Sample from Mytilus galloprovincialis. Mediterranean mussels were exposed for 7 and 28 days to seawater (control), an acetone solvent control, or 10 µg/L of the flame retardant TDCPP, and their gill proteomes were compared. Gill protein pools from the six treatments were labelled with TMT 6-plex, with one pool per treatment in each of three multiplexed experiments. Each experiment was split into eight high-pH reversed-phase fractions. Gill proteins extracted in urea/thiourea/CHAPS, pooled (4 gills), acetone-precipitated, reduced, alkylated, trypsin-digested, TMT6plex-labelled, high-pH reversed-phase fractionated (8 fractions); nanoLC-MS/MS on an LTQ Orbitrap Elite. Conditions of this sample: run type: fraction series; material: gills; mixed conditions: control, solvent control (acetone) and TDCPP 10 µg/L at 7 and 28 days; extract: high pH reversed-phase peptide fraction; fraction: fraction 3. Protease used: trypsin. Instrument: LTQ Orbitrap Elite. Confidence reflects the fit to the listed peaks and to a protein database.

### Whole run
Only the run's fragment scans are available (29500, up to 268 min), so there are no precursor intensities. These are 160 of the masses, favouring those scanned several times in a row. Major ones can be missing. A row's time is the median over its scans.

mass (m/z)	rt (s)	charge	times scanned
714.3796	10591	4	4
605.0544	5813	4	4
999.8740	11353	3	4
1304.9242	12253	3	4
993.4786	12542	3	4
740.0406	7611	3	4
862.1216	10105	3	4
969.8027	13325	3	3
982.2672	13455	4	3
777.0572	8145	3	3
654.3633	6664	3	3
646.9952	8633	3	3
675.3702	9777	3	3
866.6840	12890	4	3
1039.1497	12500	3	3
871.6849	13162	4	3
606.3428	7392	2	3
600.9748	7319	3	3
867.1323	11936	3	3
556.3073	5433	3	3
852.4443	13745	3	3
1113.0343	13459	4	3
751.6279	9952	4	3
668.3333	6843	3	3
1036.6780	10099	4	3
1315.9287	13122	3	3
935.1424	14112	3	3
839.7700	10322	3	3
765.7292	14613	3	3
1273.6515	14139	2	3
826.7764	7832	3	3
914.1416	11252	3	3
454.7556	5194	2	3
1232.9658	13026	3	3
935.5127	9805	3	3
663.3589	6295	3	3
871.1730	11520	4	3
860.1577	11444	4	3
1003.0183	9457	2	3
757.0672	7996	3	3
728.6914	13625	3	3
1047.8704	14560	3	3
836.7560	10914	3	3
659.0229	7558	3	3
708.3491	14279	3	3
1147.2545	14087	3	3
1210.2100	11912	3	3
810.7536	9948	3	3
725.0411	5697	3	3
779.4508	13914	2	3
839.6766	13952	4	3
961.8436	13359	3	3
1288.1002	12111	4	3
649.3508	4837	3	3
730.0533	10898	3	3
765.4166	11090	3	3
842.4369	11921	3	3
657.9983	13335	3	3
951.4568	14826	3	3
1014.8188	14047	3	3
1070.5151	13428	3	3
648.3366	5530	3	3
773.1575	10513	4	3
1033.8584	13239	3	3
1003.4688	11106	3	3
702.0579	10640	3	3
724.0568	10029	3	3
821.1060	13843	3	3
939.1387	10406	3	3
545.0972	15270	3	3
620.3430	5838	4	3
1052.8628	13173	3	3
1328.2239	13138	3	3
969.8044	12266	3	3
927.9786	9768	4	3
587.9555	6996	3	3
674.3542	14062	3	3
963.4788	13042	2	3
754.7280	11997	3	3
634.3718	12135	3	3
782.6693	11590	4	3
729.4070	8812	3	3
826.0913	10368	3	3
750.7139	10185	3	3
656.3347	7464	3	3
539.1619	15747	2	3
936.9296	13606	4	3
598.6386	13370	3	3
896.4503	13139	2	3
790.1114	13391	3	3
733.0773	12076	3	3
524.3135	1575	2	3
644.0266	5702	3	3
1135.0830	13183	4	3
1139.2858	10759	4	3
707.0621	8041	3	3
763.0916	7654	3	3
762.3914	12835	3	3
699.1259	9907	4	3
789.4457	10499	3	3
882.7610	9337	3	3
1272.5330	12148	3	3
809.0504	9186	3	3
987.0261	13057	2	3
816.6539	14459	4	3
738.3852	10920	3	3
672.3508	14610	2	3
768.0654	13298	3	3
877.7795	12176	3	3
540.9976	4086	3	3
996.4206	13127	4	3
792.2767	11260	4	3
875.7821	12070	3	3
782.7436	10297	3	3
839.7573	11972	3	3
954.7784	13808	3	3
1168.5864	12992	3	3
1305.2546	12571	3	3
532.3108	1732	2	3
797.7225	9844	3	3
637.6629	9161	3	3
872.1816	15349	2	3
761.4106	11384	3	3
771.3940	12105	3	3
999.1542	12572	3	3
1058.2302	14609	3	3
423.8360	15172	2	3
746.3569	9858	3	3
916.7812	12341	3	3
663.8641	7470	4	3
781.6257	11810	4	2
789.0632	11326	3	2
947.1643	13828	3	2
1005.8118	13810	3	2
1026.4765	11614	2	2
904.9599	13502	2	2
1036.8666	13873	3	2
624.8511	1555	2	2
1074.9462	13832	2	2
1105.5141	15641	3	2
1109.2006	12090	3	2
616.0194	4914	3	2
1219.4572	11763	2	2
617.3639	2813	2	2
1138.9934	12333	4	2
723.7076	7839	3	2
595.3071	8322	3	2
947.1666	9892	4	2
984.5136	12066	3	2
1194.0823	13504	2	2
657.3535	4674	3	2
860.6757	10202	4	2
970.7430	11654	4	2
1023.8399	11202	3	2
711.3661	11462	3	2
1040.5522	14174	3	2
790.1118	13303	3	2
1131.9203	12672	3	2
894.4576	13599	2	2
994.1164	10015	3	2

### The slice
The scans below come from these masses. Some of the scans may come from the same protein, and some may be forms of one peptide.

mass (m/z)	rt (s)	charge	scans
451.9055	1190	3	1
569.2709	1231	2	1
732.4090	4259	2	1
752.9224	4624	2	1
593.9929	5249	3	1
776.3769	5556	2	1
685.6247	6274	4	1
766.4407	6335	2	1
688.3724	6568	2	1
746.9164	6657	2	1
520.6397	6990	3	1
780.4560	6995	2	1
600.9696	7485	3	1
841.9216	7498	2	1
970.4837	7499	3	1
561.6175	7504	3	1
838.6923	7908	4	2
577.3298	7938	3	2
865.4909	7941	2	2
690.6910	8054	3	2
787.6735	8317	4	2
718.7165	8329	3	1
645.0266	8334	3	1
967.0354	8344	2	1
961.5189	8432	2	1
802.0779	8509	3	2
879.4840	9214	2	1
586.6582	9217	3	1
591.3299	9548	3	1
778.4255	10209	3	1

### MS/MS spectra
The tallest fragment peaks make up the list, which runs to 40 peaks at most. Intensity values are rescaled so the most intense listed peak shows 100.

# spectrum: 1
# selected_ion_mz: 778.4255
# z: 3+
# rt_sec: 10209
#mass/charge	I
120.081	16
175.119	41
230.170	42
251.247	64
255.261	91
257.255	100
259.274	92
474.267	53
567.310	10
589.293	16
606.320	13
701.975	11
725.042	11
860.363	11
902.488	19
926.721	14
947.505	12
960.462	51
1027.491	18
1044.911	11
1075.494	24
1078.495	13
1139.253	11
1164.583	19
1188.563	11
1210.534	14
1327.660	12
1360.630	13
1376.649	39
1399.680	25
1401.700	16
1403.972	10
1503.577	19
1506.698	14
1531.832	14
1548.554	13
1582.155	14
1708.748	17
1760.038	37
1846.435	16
Peak assignments:
y1 175.12
intact tag 230.17
y4 474.27
y5 589.29
y8 960.46
y9 1075.49
y10 1188.56
y12 1376.65
Candidates, best first:
* (tmt)-QK(tmt)LESTLDELEDGLER [90%]
Protein: Myosin heavy chain (MHC, Q9U0S7)

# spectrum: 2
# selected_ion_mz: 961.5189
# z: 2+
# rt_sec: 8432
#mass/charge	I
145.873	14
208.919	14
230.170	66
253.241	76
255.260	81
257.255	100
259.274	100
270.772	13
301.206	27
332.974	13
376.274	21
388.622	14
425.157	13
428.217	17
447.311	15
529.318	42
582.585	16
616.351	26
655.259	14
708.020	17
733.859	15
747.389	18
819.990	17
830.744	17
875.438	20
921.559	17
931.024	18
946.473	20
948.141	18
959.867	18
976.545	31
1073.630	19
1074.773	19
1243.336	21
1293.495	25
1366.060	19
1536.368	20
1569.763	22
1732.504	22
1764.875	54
Peak assignments:
intact tag 230.17
b1 301.21
y1 376.27
y2 447.31
b3 529.32
b4 616.35
b5 747.39
b6 875.44
b7 946.47
y7 976.55
Candidates, best first:
* (tmt)-ALDSMQASLEAEAK(tmt) [99%]
Protein: Myosin heavy chain (MHC, Q9U0S7)

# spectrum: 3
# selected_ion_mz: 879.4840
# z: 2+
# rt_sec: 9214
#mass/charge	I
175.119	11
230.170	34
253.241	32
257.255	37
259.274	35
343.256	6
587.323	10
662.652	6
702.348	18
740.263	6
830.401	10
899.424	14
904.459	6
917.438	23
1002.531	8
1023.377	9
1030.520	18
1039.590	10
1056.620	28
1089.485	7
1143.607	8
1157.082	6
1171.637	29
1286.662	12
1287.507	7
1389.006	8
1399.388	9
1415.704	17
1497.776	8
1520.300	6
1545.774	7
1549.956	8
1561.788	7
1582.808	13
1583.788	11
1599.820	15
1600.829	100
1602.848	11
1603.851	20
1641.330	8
Peak assignments:
y1 175.12
intact tag 230.17
b1 343.26
b3 587.32
b4 702.35
b5 830.40
b6-H2O 899.42
b6 917.44
a7 1002.53
b7 1030.52
y9-NH3 1039.59
y9 1056.62
b8 1143.61
y10 1171.64
y11 1286.66
y12 1415.70
Candidates, best first:
* (tmt)-LEDDQSLIAQLQR [99%]
Protein: Myosin heavy chain (MHC, Q9U0S7)

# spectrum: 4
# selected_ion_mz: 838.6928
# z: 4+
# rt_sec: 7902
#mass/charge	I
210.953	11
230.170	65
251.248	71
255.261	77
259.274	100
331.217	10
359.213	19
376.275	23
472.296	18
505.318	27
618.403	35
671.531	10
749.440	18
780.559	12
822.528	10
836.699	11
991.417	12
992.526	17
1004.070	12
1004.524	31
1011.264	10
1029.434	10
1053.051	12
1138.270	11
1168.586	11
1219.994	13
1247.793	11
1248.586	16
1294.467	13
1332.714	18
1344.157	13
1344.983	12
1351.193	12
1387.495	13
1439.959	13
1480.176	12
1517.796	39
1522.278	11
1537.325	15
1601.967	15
Peak assignments:
intact tag 230.17
a1 331.22
b1 359.21
y1 376.28
b2 472.30
y2 505.32
y3 618.40
y4 749.44
y6 992.53
b7 1004.52
b9 1248.59
Candidates, best first:
* (tmt)-EIAFQADEDRK(tmt)NQENLNEMIEK(tmt) [90%]
Protein: Myosin heavy chain (MHC, Q9U0S7)

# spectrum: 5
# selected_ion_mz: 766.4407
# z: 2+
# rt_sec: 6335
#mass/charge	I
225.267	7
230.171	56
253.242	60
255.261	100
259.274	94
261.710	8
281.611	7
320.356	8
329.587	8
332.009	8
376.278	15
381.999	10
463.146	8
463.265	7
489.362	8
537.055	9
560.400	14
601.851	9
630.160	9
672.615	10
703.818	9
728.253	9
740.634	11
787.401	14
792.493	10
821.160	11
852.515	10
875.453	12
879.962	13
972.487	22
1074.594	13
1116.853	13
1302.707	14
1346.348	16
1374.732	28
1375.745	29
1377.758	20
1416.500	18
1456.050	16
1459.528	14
Peak assignments:
intact tag 230.17
y1 376.28
y2 489.36
y3 560.40
b5 787.40
b7 972.49
y8 1074.59
Candidates, best first:
* (tmt)-LDEAEGQALK(tmt) [90%]
Protein: a variant or close relative of Myosin heavy chain (MHC, Q9U0S7)

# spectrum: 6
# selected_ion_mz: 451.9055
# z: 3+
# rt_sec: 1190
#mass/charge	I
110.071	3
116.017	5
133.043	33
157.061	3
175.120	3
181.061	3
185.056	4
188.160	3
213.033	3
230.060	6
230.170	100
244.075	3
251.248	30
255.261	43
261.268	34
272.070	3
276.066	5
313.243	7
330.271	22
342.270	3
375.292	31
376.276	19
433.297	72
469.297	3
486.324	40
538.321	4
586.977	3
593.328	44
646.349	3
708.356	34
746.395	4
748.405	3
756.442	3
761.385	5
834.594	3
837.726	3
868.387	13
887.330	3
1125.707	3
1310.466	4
Peak assignments:
Imm-C(cam) 133.04
intact tag 230.17
int. C(cam)D 276.07
a1 330.27
y1 376.28
y2 433.30
b2-NH3 469.30
b2 486.32
y3 593.33
b3 646.35
y4 708.36
b4 761.39
y5 868.39
Candidates, best first:
* K(tmt)QC(cam)DC(cam)GK(tmt) [85%]
* something else [15%]
Protein: Cytochrome c oxidase subunit 5b (MGAL_10B081062, A0A8B6G281)

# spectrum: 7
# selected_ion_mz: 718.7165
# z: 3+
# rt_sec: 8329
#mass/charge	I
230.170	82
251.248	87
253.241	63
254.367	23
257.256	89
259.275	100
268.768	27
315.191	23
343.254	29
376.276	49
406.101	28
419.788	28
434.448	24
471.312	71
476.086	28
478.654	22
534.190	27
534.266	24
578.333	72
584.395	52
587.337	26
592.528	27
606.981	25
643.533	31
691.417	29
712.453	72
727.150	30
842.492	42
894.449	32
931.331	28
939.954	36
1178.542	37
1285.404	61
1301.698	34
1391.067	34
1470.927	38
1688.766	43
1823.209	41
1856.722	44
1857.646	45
Peak assignments:
intact tag 230.17
b1 343.25
y1 376.28
b2 471.31
y3 578.33
b3 584.40
y4 691.42
b4 712.45
Candidates, best first:
* (tmt)-LQLQEQYDTDLSDK(tmt) [99%]
Protein: Upstream activation factor subunit UAF30 (MGAL_10B078245, A0A8B6DH22)

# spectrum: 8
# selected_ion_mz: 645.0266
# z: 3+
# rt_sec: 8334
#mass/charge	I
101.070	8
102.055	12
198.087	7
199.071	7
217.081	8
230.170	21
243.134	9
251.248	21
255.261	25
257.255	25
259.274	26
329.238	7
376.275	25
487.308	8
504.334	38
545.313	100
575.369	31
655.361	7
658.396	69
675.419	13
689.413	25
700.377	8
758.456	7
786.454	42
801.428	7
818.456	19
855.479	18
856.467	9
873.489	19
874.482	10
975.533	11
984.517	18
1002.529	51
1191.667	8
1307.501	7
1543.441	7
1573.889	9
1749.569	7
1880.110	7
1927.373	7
Peak assignments:
Imm-Q 101.07
Imm-E 102.06
int. TD-H2O 199.07
int. TD 217.08
intact tag 230.17
int. EL 243.13
b1 329.24
y1 376.28
y2-NH3 487.31
y2 504.33
b3 545.31
y3 575.37
b4 658.40
y4 689.41
a5 758.46
b5 786.45
y5-NH3 801.43
y5 818.46
b6-H2O 855.48
b6-NH3 856.47
b6 873.49
b7-H2O 984.52
b7 1002.53
Candidates, best first:
* (tmt)-VTDLQSELENAQK(tmt) [99%]
Protein: Myosin heavy chain (MHC, Q9U0S7)

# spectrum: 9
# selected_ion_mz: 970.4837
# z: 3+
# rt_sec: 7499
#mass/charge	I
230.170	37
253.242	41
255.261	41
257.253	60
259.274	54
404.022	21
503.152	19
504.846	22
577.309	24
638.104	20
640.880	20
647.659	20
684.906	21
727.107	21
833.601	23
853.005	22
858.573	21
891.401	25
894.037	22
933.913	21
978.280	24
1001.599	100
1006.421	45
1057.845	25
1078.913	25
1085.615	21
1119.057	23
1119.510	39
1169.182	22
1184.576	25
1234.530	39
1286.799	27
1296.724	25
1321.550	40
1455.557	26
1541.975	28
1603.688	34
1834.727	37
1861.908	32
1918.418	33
Peak assignments:
intact tag 230.17
y7 891.40
b5 1001.60
y8 1006.42
y9 1119.51
y10 1234.53
y11 1321.55
y14-CH4SO 1603.69
Candidates, best first:
* (tmt)-K(tmt)LEGDIQAM(ox)QSDLDEMNNEVR [90%]
Protein: Myosin heavy chain (MHC, Q9U0S7)

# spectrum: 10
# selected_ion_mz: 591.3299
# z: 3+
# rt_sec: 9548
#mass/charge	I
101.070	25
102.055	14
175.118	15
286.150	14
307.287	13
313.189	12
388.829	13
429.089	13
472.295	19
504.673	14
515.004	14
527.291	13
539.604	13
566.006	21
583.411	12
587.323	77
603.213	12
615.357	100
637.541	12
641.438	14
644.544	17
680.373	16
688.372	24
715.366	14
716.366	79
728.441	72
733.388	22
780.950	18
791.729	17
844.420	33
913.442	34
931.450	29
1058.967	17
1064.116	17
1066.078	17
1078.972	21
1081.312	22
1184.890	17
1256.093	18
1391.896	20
Peak assignments:
Imm-Q 101.07
Imm-E 102.06
y1 175.12
y2-NH3 286.15
int. IAQ 313.19
b2 472.30
y4-NH3 527.29
b3 587.32
y5 615.36
a4 688.37
y12++ 715.37
b4 716.37
y6 728.44
b5 844.42
b6-H2O 913.44
b6 931.45
Candidates, best first:
* (tmt)-LEDEQSLIAQLQR [99%]
Protein: a variant or close relative of Myosin heavy chain (MHC, Q9U0S7)

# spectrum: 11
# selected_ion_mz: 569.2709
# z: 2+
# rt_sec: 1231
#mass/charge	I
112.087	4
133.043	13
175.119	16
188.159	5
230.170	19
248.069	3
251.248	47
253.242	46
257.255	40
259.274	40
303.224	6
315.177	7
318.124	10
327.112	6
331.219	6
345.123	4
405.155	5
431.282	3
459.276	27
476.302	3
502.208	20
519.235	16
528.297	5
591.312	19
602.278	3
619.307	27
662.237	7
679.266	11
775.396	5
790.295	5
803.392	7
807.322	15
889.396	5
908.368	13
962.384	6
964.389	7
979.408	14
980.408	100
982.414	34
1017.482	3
Peak assignments:
Imm-R-NH3 112.09
Imm-C(cam) 133.04
y1 175.12
intact tag 230.17
a1 303.22
y2-NH3 318.12
int. C(cam)PS-H2O 327.11
b1 331.22
int. C(cam)PS 345.12
y3-NH3 405.16
a2 431.28
b2 459.28
y4-NH3 502.21
y4 519.24
a3 591.31
b3-NH3 602.28
b3 619.31
y5-NH3 662.24
y5 679.27
a5 775.40
y6-NH3 790.30
b5 803.39
y6 807.32
Candidates, best first:
* (tmt)-TQC(cam)PSC(cam)R [99%]
Protein: Lipopolysaccharide-induced TNF factor 6 (W5XM11)

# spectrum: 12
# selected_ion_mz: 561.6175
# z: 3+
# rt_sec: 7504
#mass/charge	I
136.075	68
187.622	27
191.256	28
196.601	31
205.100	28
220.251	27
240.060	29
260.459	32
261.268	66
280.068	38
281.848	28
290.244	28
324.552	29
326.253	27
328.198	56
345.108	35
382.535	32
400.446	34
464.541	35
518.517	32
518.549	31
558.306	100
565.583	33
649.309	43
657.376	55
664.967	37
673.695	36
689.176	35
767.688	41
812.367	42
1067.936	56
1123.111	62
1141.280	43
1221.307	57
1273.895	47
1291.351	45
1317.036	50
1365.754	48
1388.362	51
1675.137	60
Peak assignments:
Imm-Y 136.08
b3 558.31
y5 649.31
b4 657.38
y6 812.37
Candidates, best first:
* (tmt)-NVDVVDYVC(cam)QSR [90%]
Protein: Tyrosine-protein kinase (MGAL_10B061518, A0A8B6GTZ4)

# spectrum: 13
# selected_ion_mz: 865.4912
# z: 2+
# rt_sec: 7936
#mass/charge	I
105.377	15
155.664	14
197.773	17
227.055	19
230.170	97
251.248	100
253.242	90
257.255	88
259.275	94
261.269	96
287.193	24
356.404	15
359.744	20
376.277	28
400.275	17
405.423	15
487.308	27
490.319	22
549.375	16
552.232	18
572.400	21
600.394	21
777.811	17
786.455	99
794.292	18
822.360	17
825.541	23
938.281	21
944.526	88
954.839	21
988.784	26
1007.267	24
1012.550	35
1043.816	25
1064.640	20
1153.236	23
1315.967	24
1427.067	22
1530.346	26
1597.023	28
Peak assignments:
intact tag 230.17
b1 287.19
y1 376.28
b2 400.28
b3 487.31
y2 490.32
a4 572.40
b4 600.39
b6 786.46
y6 944.53
b8 1012.55
Candidates, best first:
* (tmt)-GLSLADPEIDNK(tmt) [99%]
Protein: Uncharacterized protein (MGAL_10B006721, A0A8B6EV86)

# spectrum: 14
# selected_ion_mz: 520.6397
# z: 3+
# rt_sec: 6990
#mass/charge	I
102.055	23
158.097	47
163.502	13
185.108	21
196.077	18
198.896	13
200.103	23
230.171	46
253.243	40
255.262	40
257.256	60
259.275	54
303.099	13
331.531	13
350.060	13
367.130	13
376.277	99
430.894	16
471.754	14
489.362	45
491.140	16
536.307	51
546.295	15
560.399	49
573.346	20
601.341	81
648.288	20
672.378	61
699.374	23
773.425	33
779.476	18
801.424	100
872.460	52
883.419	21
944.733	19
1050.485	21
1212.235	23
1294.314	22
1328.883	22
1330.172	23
Peak assignments:
Imm-E 102.06
int. AQ 200.10
intact tag 230.17
y1 376.28
y2 489.36
y3 560.40
a3 573.35
b3 601.34
b4 672.38
a5 773.43
b5 801.42
b6 872.46
Candidates, best first:
* (tmt)-LEEAEAQALK(tmt) [99%]
Protein: Myosin heavy chain (MHC, Q9U0S7)

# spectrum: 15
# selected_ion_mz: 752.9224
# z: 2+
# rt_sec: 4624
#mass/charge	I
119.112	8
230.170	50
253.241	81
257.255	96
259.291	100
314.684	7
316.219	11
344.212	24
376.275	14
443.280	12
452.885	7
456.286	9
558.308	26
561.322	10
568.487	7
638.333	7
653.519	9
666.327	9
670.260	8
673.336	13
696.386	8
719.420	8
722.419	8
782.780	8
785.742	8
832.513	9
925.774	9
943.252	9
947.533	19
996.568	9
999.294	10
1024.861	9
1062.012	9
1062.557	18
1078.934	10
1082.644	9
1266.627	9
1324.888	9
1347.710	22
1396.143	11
Peak assignments:
intact tag 230.17
a1 316.22
b1 344.21
y1 376.28
b2 443.28
b3 558.31
b4 673.34
y4 719.42
y5 832.51
y6 947.53
y7 1062.56
Candidates, best first:
* (tmt)-NVN(deam)DLNTQK(tmt) [99%]
Protein: Myosin heavy chain (MHC, Q9U0S7)

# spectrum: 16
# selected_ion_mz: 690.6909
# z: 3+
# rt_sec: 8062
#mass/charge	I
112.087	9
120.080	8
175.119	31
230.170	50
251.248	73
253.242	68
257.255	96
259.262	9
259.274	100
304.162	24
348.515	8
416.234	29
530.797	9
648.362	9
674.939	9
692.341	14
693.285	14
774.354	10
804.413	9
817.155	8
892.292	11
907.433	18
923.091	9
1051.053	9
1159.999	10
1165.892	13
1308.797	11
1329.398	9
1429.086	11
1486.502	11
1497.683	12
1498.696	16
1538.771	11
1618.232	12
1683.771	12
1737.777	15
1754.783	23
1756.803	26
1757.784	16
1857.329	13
Peak assignments:
Imm-R-NH3 112.09
Imm-F 120.08
y1 175.12
intact tag 230.17
y2 304.16
b2 416.23
b4 692.34
y5 693.29
b6 907.43
Candidates, best first:
* (tmt)-ADFESQIK(tmt)EMEER [99%]
Protein: Myosin heavy chain (MHC, Q9U0S7)

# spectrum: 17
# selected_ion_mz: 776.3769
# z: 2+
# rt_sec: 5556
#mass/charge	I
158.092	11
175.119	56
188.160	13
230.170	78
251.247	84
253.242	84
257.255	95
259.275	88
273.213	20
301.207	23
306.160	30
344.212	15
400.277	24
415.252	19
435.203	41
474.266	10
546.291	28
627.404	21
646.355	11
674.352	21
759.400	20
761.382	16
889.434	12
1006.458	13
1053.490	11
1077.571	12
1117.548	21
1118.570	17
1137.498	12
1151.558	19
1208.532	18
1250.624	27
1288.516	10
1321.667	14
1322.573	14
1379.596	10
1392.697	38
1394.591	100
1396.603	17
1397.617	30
Peak assignments:
y1-NH3 158.09
y1 175.12
intact tag 230.17
y2 306.16
b1 344.21
b2 415.25
y3 435.20
b3 546.29
a4 646.36
b4 674.35
b5 761.38
b6 889.43
y8 1006.46
b8 1117.55
y9 1137.50
y10 1208.53
Candidates, best first:
* (tmt)-NAMQSQLDEMR [99%]
Protein: Myosin heavy chain (MHC, Q9U0S7)

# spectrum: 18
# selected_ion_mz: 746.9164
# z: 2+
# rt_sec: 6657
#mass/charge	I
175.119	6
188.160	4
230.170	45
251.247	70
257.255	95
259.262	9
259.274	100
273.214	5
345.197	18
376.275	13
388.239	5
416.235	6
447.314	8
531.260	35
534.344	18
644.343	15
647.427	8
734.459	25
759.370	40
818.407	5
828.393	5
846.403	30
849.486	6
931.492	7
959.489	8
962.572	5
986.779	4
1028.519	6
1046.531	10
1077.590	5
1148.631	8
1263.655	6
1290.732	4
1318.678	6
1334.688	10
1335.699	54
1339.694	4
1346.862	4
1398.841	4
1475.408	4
Peak assignments:
intact tag 230.17
b1 345.20
y1 376.28
a2 388.24
b2 416.24
y2 447.31
b3 531.26
y3 534.34
b4 644.34
y4 647.43
y5 734.46
b5 759.37
a6 818.41
b6-H2O 828.39
b6 846.40
y6 849.49
a7 931.49
b7 959.49
y7 962.57
y8 1077.59
y9 1148.63
Candidates, best first:
* (tmt)-DADLDSLSAK(tmt) [99%]
Protein: Upstream activation factor subunit UAF30 (MGAL_10B078245, A0A8B6DH22)

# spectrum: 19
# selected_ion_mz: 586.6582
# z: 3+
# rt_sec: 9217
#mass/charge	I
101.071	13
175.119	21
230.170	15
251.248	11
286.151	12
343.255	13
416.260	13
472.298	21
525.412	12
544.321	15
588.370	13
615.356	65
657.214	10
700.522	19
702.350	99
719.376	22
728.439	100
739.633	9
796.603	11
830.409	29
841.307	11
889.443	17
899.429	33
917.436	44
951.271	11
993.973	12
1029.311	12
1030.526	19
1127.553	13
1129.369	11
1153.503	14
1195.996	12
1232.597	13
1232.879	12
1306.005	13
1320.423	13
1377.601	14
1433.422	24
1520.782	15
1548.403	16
Same neutral mass as scan 3, in a different charge state and at about the same time. The peaks in common include that scan's b1, b4, b5, b6, b7 and y1.
Peak assignments:
Imm-Q 101.07
y1 175.12
intact tag 230.17
y2-NH3 286.15
b1 343.26
y3 416.26
b2 472.30
y4 544.32
y5 615.36
b4 702.35
y6 728.44
b5 830.41
a6 889.44
b6-H2O 899.43
b6 917.44
b7 1030.53
Candidates, best first:
* (tmt)-LEDDQSLIAQLQR [99%]
Protein: Myosin heavy chain (MHC, Q9U0S7)

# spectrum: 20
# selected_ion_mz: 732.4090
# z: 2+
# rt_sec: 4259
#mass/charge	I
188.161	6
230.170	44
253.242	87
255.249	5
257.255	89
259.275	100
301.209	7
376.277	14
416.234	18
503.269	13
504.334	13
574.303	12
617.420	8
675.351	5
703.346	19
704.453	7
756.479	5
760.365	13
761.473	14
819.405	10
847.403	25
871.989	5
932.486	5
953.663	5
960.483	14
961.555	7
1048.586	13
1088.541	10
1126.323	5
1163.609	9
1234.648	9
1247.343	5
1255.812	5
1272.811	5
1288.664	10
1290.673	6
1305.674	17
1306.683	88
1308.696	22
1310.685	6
Peak assignments:
intact tag 230.17
b1 301.21
y1 376.28
b2 416.23
b3 503.27
y2 504.33
b4 574.30
y3 617.42
a5 675.35
b5 703.35
y4 704.45
b6 760.37
y5 761.47
a7 819.41
b7 847.40
a8 932.49
b8 960.48
y7 961.56
y8 1048.59
b9 1088.54
y9 1163.61
Candidates, best first:
* (tmt)-ADSAEGSLQK(tmt) [99%]
Protein: Myosin heavy chain (MHC, Q9U0S7)

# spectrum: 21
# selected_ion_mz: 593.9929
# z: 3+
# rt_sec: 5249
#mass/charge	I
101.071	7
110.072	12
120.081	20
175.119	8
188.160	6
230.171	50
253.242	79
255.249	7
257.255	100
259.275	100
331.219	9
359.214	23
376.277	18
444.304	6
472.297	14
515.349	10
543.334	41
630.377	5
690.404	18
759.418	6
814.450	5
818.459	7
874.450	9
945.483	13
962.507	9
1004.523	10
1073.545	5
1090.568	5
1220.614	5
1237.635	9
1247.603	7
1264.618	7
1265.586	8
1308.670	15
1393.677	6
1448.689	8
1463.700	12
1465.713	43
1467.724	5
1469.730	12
Relative to scan 4, the neutral mass is about 1571.79 Da lighter. The peaks in common include scan 4's b1, b2, b7 and y1.
Peak assignments:
Imm-Q 101.07
Imm-F 120.08
intact tag 230.17
a1 331.22
b1 359.21
y1 376.28
a2 444.30
b2 472.30
b3 543.33
y3-NH3 630.38
b4 690.40
y4-NH3 759.42
b5 818.46
y5-NH3 874.45
y6-NH3 945.48
y6 962.51
b7 1004.52
y7-NH3 1073.55
y7 1090.57
y8-NH3 1220.61
y8 1237.64
y9 1308.67
Candidates, best first:
* (tmt)-EIAFQADEDRK(tmt) [99%]
Protein: Myosin heavy chain (MHC, Q9U0S7)

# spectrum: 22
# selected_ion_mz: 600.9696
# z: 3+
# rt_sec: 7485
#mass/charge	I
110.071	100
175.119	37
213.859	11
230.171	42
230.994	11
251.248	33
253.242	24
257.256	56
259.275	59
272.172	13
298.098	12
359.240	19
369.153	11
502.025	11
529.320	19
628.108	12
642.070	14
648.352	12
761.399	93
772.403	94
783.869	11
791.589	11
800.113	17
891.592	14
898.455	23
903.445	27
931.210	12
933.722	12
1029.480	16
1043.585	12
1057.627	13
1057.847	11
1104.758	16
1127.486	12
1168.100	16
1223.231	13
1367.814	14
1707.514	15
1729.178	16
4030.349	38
Peak assignments:
Imm-H 110.07
y1 175.12
intact tag 230.17
int. HC(cam) 298.10
y3 359.24
b3 529.32
y6 761.40
b5 772.40
y7 898.46
b6 903.45
y9-NH3 1127.49
Candidates, best first:
* (tmt)-ALDQDMHC(cam)IEALR [99%]
Protein: Tetratricopeptide repeat protein 21B (MGAL_10B001144, A0A8B6C4R0)

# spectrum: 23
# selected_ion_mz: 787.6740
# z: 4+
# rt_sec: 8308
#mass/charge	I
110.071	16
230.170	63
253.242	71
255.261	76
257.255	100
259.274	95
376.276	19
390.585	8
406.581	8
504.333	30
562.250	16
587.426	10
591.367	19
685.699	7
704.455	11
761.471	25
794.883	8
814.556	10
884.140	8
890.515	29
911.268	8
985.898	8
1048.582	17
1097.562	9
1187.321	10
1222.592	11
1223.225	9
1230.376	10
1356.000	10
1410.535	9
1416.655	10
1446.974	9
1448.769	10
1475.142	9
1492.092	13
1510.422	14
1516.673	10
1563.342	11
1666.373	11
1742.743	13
Against scan 20, this peptide measures about 1683.86 Da heavier. The peaks in common include that scan's y1, y2, y4, y5 and y8.
Peak assignments:
intact tag 230.17
y1 376.28
y2 504.33
b1 587.43
y4 704.46
y5 761.47
b3 814.56
y6 890.52
y8 1048.58
y20-H2O++ 1222.59
Candidates, best first:
* (tmt)-K(tmt)VQQELEDAEERADSAEGSLQK(tmt) [90%]
Protein: Myosin heavy chain (MHC, Q9U0S7)

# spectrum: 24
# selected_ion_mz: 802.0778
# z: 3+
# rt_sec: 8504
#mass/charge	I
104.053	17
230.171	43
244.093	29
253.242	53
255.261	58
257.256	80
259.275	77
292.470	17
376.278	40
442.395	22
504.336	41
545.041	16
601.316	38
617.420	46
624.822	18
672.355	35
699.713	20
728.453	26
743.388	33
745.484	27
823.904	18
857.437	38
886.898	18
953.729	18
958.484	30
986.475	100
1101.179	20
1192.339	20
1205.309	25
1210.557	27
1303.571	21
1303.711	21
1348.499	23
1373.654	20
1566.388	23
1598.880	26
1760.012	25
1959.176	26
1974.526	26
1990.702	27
Peak assignments:
Imm-M 104.05
intact tag 230.17
y1 376.28
y2 504.34
b3 601.32
y3 617.42
b4 672.36
y4-NH3 728.45
b5 743.39
y4 745.48
b6 857.44
a7 958.48
b7 986.48
b10 1303.57
Candidates, best first:
* (tmt)-QQDAANEMADQIDQLQK(tmt) [99%]
Protein: Myosin heavy chain (MHC, Q9U0S7)

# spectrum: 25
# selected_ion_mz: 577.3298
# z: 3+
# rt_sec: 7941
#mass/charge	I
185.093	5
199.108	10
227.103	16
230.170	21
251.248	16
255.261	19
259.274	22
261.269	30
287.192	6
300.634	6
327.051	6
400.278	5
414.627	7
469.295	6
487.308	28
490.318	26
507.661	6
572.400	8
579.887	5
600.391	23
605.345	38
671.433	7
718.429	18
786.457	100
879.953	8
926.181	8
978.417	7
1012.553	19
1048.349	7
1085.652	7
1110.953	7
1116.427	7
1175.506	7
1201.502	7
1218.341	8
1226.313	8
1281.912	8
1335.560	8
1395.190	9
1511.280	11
The same neutral mass as scan 13, in a different charge state and at about the same time. The peaks in common include that scan's b1, b2, b3, b4, b6, b8 and y2.
Peak assignments:
int. PE-CO 199.11
int. PE 227.10
intact tag 230.17
b1 287.19
b2 400.28
b3-H2O 469.30
b3 487.31
y2 490.32
a4 572.40
b4 600.39
y3 605.35
b5 671.43
y4 718.43
b6 786.46
b8 1012.55
Candidates, best first:
* (tmt)-GLSLADPEIDNK(tmt) [99%]
Protein: Uncharacterized protein (MGAL_10B006721, A0A8B6EV86)

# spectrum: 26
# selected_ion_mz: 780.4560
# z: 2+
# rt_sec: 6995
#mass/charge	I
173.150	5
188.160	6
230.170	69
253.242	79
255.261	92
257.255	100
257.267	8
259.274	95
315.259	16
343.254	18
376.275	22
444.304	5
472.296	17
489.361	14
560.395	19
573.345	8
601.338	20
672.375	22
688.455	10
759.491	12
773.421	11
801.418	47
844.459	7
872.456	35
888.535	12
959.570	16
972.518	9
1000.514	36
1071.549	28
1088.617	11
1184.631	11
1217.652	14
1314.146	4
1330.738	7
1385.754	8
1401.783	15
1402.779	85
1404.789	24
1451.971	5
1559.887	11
The same neutral mass as scan 14, in a different charge state and at about the same time. The peaks in common include scan 14's b3, b4, b5, b6, y1, y2 and y3.
Peak assignments:
intact tag 230.17
a1 315.26
b1 343.25
y1 376.28
a2 444.30
b2 472.30
y2 489.36
y3 560.40
a3 573.35
b3 601.34
b4 672.38
y4 688.46
y5 759.49
a5 773.42
b5 801.42
a6 844.46
b6 872.46
y6 888.54
y7 959.57
a7 972.52
b7 1000.51
b8 1071.55
y8 1088.62
b9 1184.63
y9 1217.65
Candidates, best first:
* (tmt)-LEEAEAQALK(tmt) [99%]
Protein: Myosin heavy chain (MHC, Q9U0S7)

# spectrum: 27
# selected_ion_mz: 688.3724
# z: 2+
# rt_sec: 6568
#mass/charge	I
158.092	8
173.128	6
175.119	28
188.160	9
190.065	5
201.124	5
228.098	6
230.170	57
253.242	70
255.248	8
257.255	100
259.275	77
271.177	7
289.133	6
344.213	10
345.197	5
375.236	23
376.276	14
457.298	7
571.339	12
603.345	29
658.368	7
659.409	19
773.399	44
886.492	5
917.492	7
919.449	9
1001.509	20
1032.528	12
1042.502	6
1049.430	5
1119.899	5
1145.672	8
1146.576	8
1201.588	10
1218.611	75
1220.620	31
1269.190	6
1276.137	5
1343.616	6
Peak assignments:
y1-NH3 158.09
y1 175.12
intact tag 230.17
y2-NH3 271.18
b1 344.21
y3 375.24
b2 457.30
b3 571.34
y5 603.35
b4 658.37
b5 773.40
y8 919.45
b7 1001.51
y9 1032.53
Candidates, best first:
* (tmt)-NLNSDLDSLR [99%]
Protein: a variant or close relative of Myosin heavy chain (MHC, Q9U0S7)

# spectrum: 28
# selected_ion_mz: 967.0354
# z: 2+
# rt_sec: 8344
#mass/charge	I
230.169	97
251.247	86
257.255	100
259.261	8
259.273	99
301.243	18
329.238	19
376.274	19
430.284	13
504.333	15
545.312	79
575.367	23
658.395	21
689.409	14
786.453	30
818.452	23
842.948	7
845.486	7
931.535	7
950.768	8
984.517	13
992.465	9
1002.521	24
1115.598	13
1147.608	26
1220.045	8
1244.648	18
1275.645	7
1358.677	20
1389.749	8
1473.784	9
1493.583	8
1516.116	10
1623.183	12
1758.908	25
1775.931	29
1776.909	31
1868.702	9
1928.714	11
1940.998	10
The same neutral mass as scan 8, at another charge and at about the same time. Shared peaks include scan 8's b4, b5, b7, y1, y2, y3, y4 and y5.
Peak assignments:
intact tag 230.17
a1 301.24
b1 329.24
y1 376.27
b2 430.28
y2 504.33
b3 545.31
y3 575.37
b4 658.40
y4 689.41
b5 786.45
y5 818.45
y6 931.54
b7-H2O 984.52
b7 1002.52
b8 1115.60
y8 1147.61
b9 1244.65
b10 1358.68
Candidates, best first:
* (tmt)-VTDLQSELENAQK(tmt) [99%]
Protein: Myosin heavy chain (MHC, Q9U0S7)

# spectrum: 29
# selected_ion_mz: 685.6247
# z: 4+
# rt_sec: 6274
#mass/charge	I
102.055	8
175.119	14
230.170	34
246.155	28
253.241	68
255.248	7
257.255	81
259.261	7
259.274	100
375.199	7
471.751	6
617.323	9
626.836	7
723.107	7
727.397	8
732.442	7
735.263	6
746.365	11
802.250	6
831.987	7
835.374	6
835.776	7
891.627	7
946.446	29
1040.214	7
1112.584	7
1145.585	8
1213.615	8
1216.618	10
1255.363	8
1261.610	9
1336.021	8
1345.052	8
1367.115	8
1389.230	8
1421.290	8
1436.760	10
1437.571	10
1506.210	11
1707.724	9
Peak assignments:
Imm-E 102.06
y1 175.12
intact tag 230.17
y2 246.16
y3 375.20
y5 617.32
y6 746.37
y8 946.45
b9 1436.76
Candidates, best first:
* (tmt)-VK(tmt)YESEGANK(tmt)AEELEEAR [90%]
Protein: Myosin heavy chain (MHC, Q9U0S7)

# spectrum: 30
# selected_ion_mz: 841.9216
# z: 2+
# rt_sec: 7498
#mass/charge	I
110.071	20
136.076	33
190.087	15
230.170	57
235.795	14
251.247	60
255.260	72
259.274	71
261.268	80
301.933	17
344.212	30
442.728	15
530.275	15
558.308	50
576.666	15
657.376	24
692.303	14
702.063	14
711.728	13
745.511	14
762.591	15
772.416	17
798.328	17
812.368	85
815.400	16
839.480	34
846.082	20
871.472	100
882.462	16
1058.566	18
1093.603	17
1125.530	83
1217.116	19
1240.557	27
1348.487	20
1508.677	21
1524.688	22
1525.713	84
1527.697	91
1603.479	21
Same neutral mass as scan 12, at another charge and at about the same time. The peaks in common include that scan's b3, b4 and y6.
Peak assignments:
Imm-Y 136.08
intact tag 230.17
b1 344.21
b3 558.31
b4 657.38
y6 812.37
b6 871.47
y9 1125.53
y10 1240.56
Candidates, best first:
* (tmt)-NVDVVDYVC(cam)QSR [90%]
Protein: Tyrosine-protein kinase (MGAL_10B061518, A0A8B6GTZ4)

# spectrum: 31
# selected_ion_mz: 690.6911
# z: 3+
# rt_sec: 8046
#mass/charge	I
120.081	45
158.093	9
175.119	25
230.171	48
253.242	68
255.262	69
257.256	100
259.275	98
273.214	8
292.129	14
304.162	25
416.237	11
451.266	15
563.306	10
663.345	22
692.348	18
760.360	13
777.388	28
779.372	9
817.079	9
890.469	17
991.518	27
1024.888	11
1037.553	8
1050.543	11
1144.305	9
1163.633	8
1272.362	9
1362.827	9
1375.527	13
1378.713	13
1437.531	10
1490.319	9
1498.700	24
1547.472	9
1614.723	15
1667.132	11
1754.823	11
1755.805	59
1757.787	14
Same precursor as scan 16 and at about the same time. Recurring here: that scan's b2, b4, y1 and y2.
Peak assignments:
Imm-F 120.08
y1-NH3 158.09
y1 175.12
intact tag 230.17
a1 273.21
y2 304.16
b2 416.24
b3 563.31
b4 692.35
b5 779.37
y6 1050.54
y7 1163.63
y9 1378.71
Candidates, best first:
* (tmt)-ADFESQIK(tmt)EMEER [99%]
Protein: Myosin heavy chain (MHC, Q9U0S7)

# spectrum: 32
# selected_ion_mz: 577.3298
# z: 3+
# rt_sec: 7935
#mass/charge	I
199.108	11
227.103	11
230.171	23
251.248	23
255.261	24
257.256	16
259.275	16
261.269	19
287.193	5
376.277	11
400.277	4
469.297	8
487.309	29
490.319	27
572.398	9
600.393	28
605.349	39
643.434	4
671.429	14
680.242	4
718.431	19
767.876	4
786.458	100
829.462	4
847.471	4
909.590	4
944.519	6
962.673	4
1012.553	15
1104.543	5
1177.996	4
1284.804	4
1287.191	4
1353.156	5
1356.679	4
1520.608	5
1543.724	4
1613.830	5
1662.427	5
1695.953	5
Same precursor as scan 25 and at about the same time. Recurring here: scan 25's b3, b4, b5, b6, b8, y2, y3 and y4.
Peak assignments:
int. PE-CO 199.11
int. PE 227.10
intact tag 230.17
b1 287.19
y1 376.28
b2 400.28
b3-H2O 469.30
b3 487.31
y2 490.32
a4 572.40
b4 600.39
y3 605.35
a5 643.43
b5 671.43
y4 718.43
b6 786.46
y5-H2O 829.46
y5 847.47
y6 944.52
b8 1012.55
Candidates, best first:
* (tmt)-GLSLADPEIDNK(tmt) [99%]
Protein: Uncharacterized protein (MGAL_10B006721, A0A8B6EV86)

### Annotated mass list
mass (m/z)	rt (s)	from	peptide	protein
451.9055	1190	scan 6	K(tmt)QC(cam)DC(cam)GK(tmt)	Cytochrome c oxidase subunit 5b (A0A8B6G281)
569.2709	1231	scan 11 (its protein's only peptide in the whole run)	(tmt)-TQC(cam)PSC(cam)R	Lipopolysaccharide-induced TNF factor 6 (W5XM11) (rests on one peptide)
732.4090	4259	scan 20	(tmt)-ADSAEGSLQK(tmt)	MHC
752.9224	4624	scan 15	(tmt)-NVN(deam)DLNTQK(tmt)	MHC
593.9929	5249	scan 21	(tmt)-EIAFQADEDRK(tmt)	MHC
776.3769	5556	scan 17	(tmt)-NAMQSQLDEMR	MHC
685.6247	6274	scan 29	(tmt)-VK(tmt)YESEGANK(tmt)AEELEEAR	MHC
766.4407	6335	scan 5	(tmt)-LDEAEGQALK(tmt)	a variant or close relative of MHC
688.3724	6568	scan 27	(tmt)-NLNSDLDSLR	a variant or close relative of MHC
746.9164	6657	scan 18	(tmt)-DADLDSLSAK(tmt)	Upstream activation factor subunit UAF30 (A0A8B6DH22)
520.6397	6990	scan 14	(tmt)-LEEAEAQALK(tmt)	MHC
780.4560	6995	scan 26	(tmt)-LEEAEAQALK(tmt)	MHC
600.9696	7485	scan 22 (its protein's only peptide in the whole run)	(tmt)-ALDQDMHC(cam)IEALR	Tetratricopeptide repeat protein 21B (A0A8B6C4R0) (rests on one peptide)
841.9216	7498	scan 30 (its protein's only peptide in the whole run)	(tmt)-NVDVVDYVC(cam)QSR	Tyrosine-protein kinase (A0A8B6GTZ4) (rests on one peptide)
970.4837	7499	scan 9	(tmt)-K(tmt)LEGDIQAM(ox)QSDLDEMNNEVR	MHC
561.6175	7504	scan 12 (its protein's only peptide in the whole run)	(tmt)-NVDVVDYVC(cam)QSR	Tyrosine-protein kinase (A0A8B6GTZ4) (rests on one peptide)
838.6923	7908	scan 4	(tmt)-EIAFQADEDRK(tmt)NQENLNEMIEK(tmt)	MHC
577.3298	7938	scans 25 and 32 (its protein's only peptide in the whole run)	(tmt)-GLSLADPEIDNK(tmt)	Uncharacterized protein (A0A8B6EV86) (rests on one peptide)
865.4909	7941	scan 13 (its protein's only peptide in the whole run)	(tmt)-GLSLADPEIDNK(tmt)	Uncharacterized protein (A0A8B6EV86) (rests on one peptide)
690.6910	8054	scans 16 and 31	(tmt)-ADFESQIK(tmt)EMEER	MHC
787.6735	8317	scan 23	(tmt)-K(tmt)VQQELEDAEERADSAEGSLQK(tmt)	MHC
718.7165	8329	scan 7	(tmt)-LQLQEQYDTDLSDK(tmt)	Upstream activation factor subunit UAF30 (A0A8B6DH22)
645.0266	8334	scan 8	(tmt)-VTDLQSELENAQK(tmt)	MHC
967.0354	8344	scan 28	(tmt)-VTDLQSELENAQK(tmt)	MHC
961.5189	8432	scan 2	(tmt)-ALDSMQASLEAEAK(tmt)	MHC
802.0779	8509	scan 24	(tmt)-QQDAANEMADQIDQLQK(tmt)	MHC
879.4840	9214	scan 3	(tmt)-LEDDQSLIAQLQR	MHC
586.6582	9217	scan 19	(tmt)-LEDDQSLIAQLQR	MHC
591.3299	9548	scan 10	(tmt)-LEDEQSLIAQLQR	a variant or close relative of MHC
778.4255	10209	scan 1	(tmt)-QK(tmt)LESTLDELEDGLER	MHC

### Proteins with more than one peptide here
- Scans 1, 2, 3, 4, 5, 8, 9, 10, 14, 15, 16, 17, 19, 20, 21, 23, 24, 26, 27, 28, 29 and 31: 18 peptides of Myosin heavy chain (MHC, Q9U0S7) or of its close relatives.
- Scans 7 and 18: 2 peptides of Upstream activation factor subunit UAF30 (MGAL_10B078245, A0A8B6DH22). These scans cover residues 18-27 and 31-44 of its 237 residues.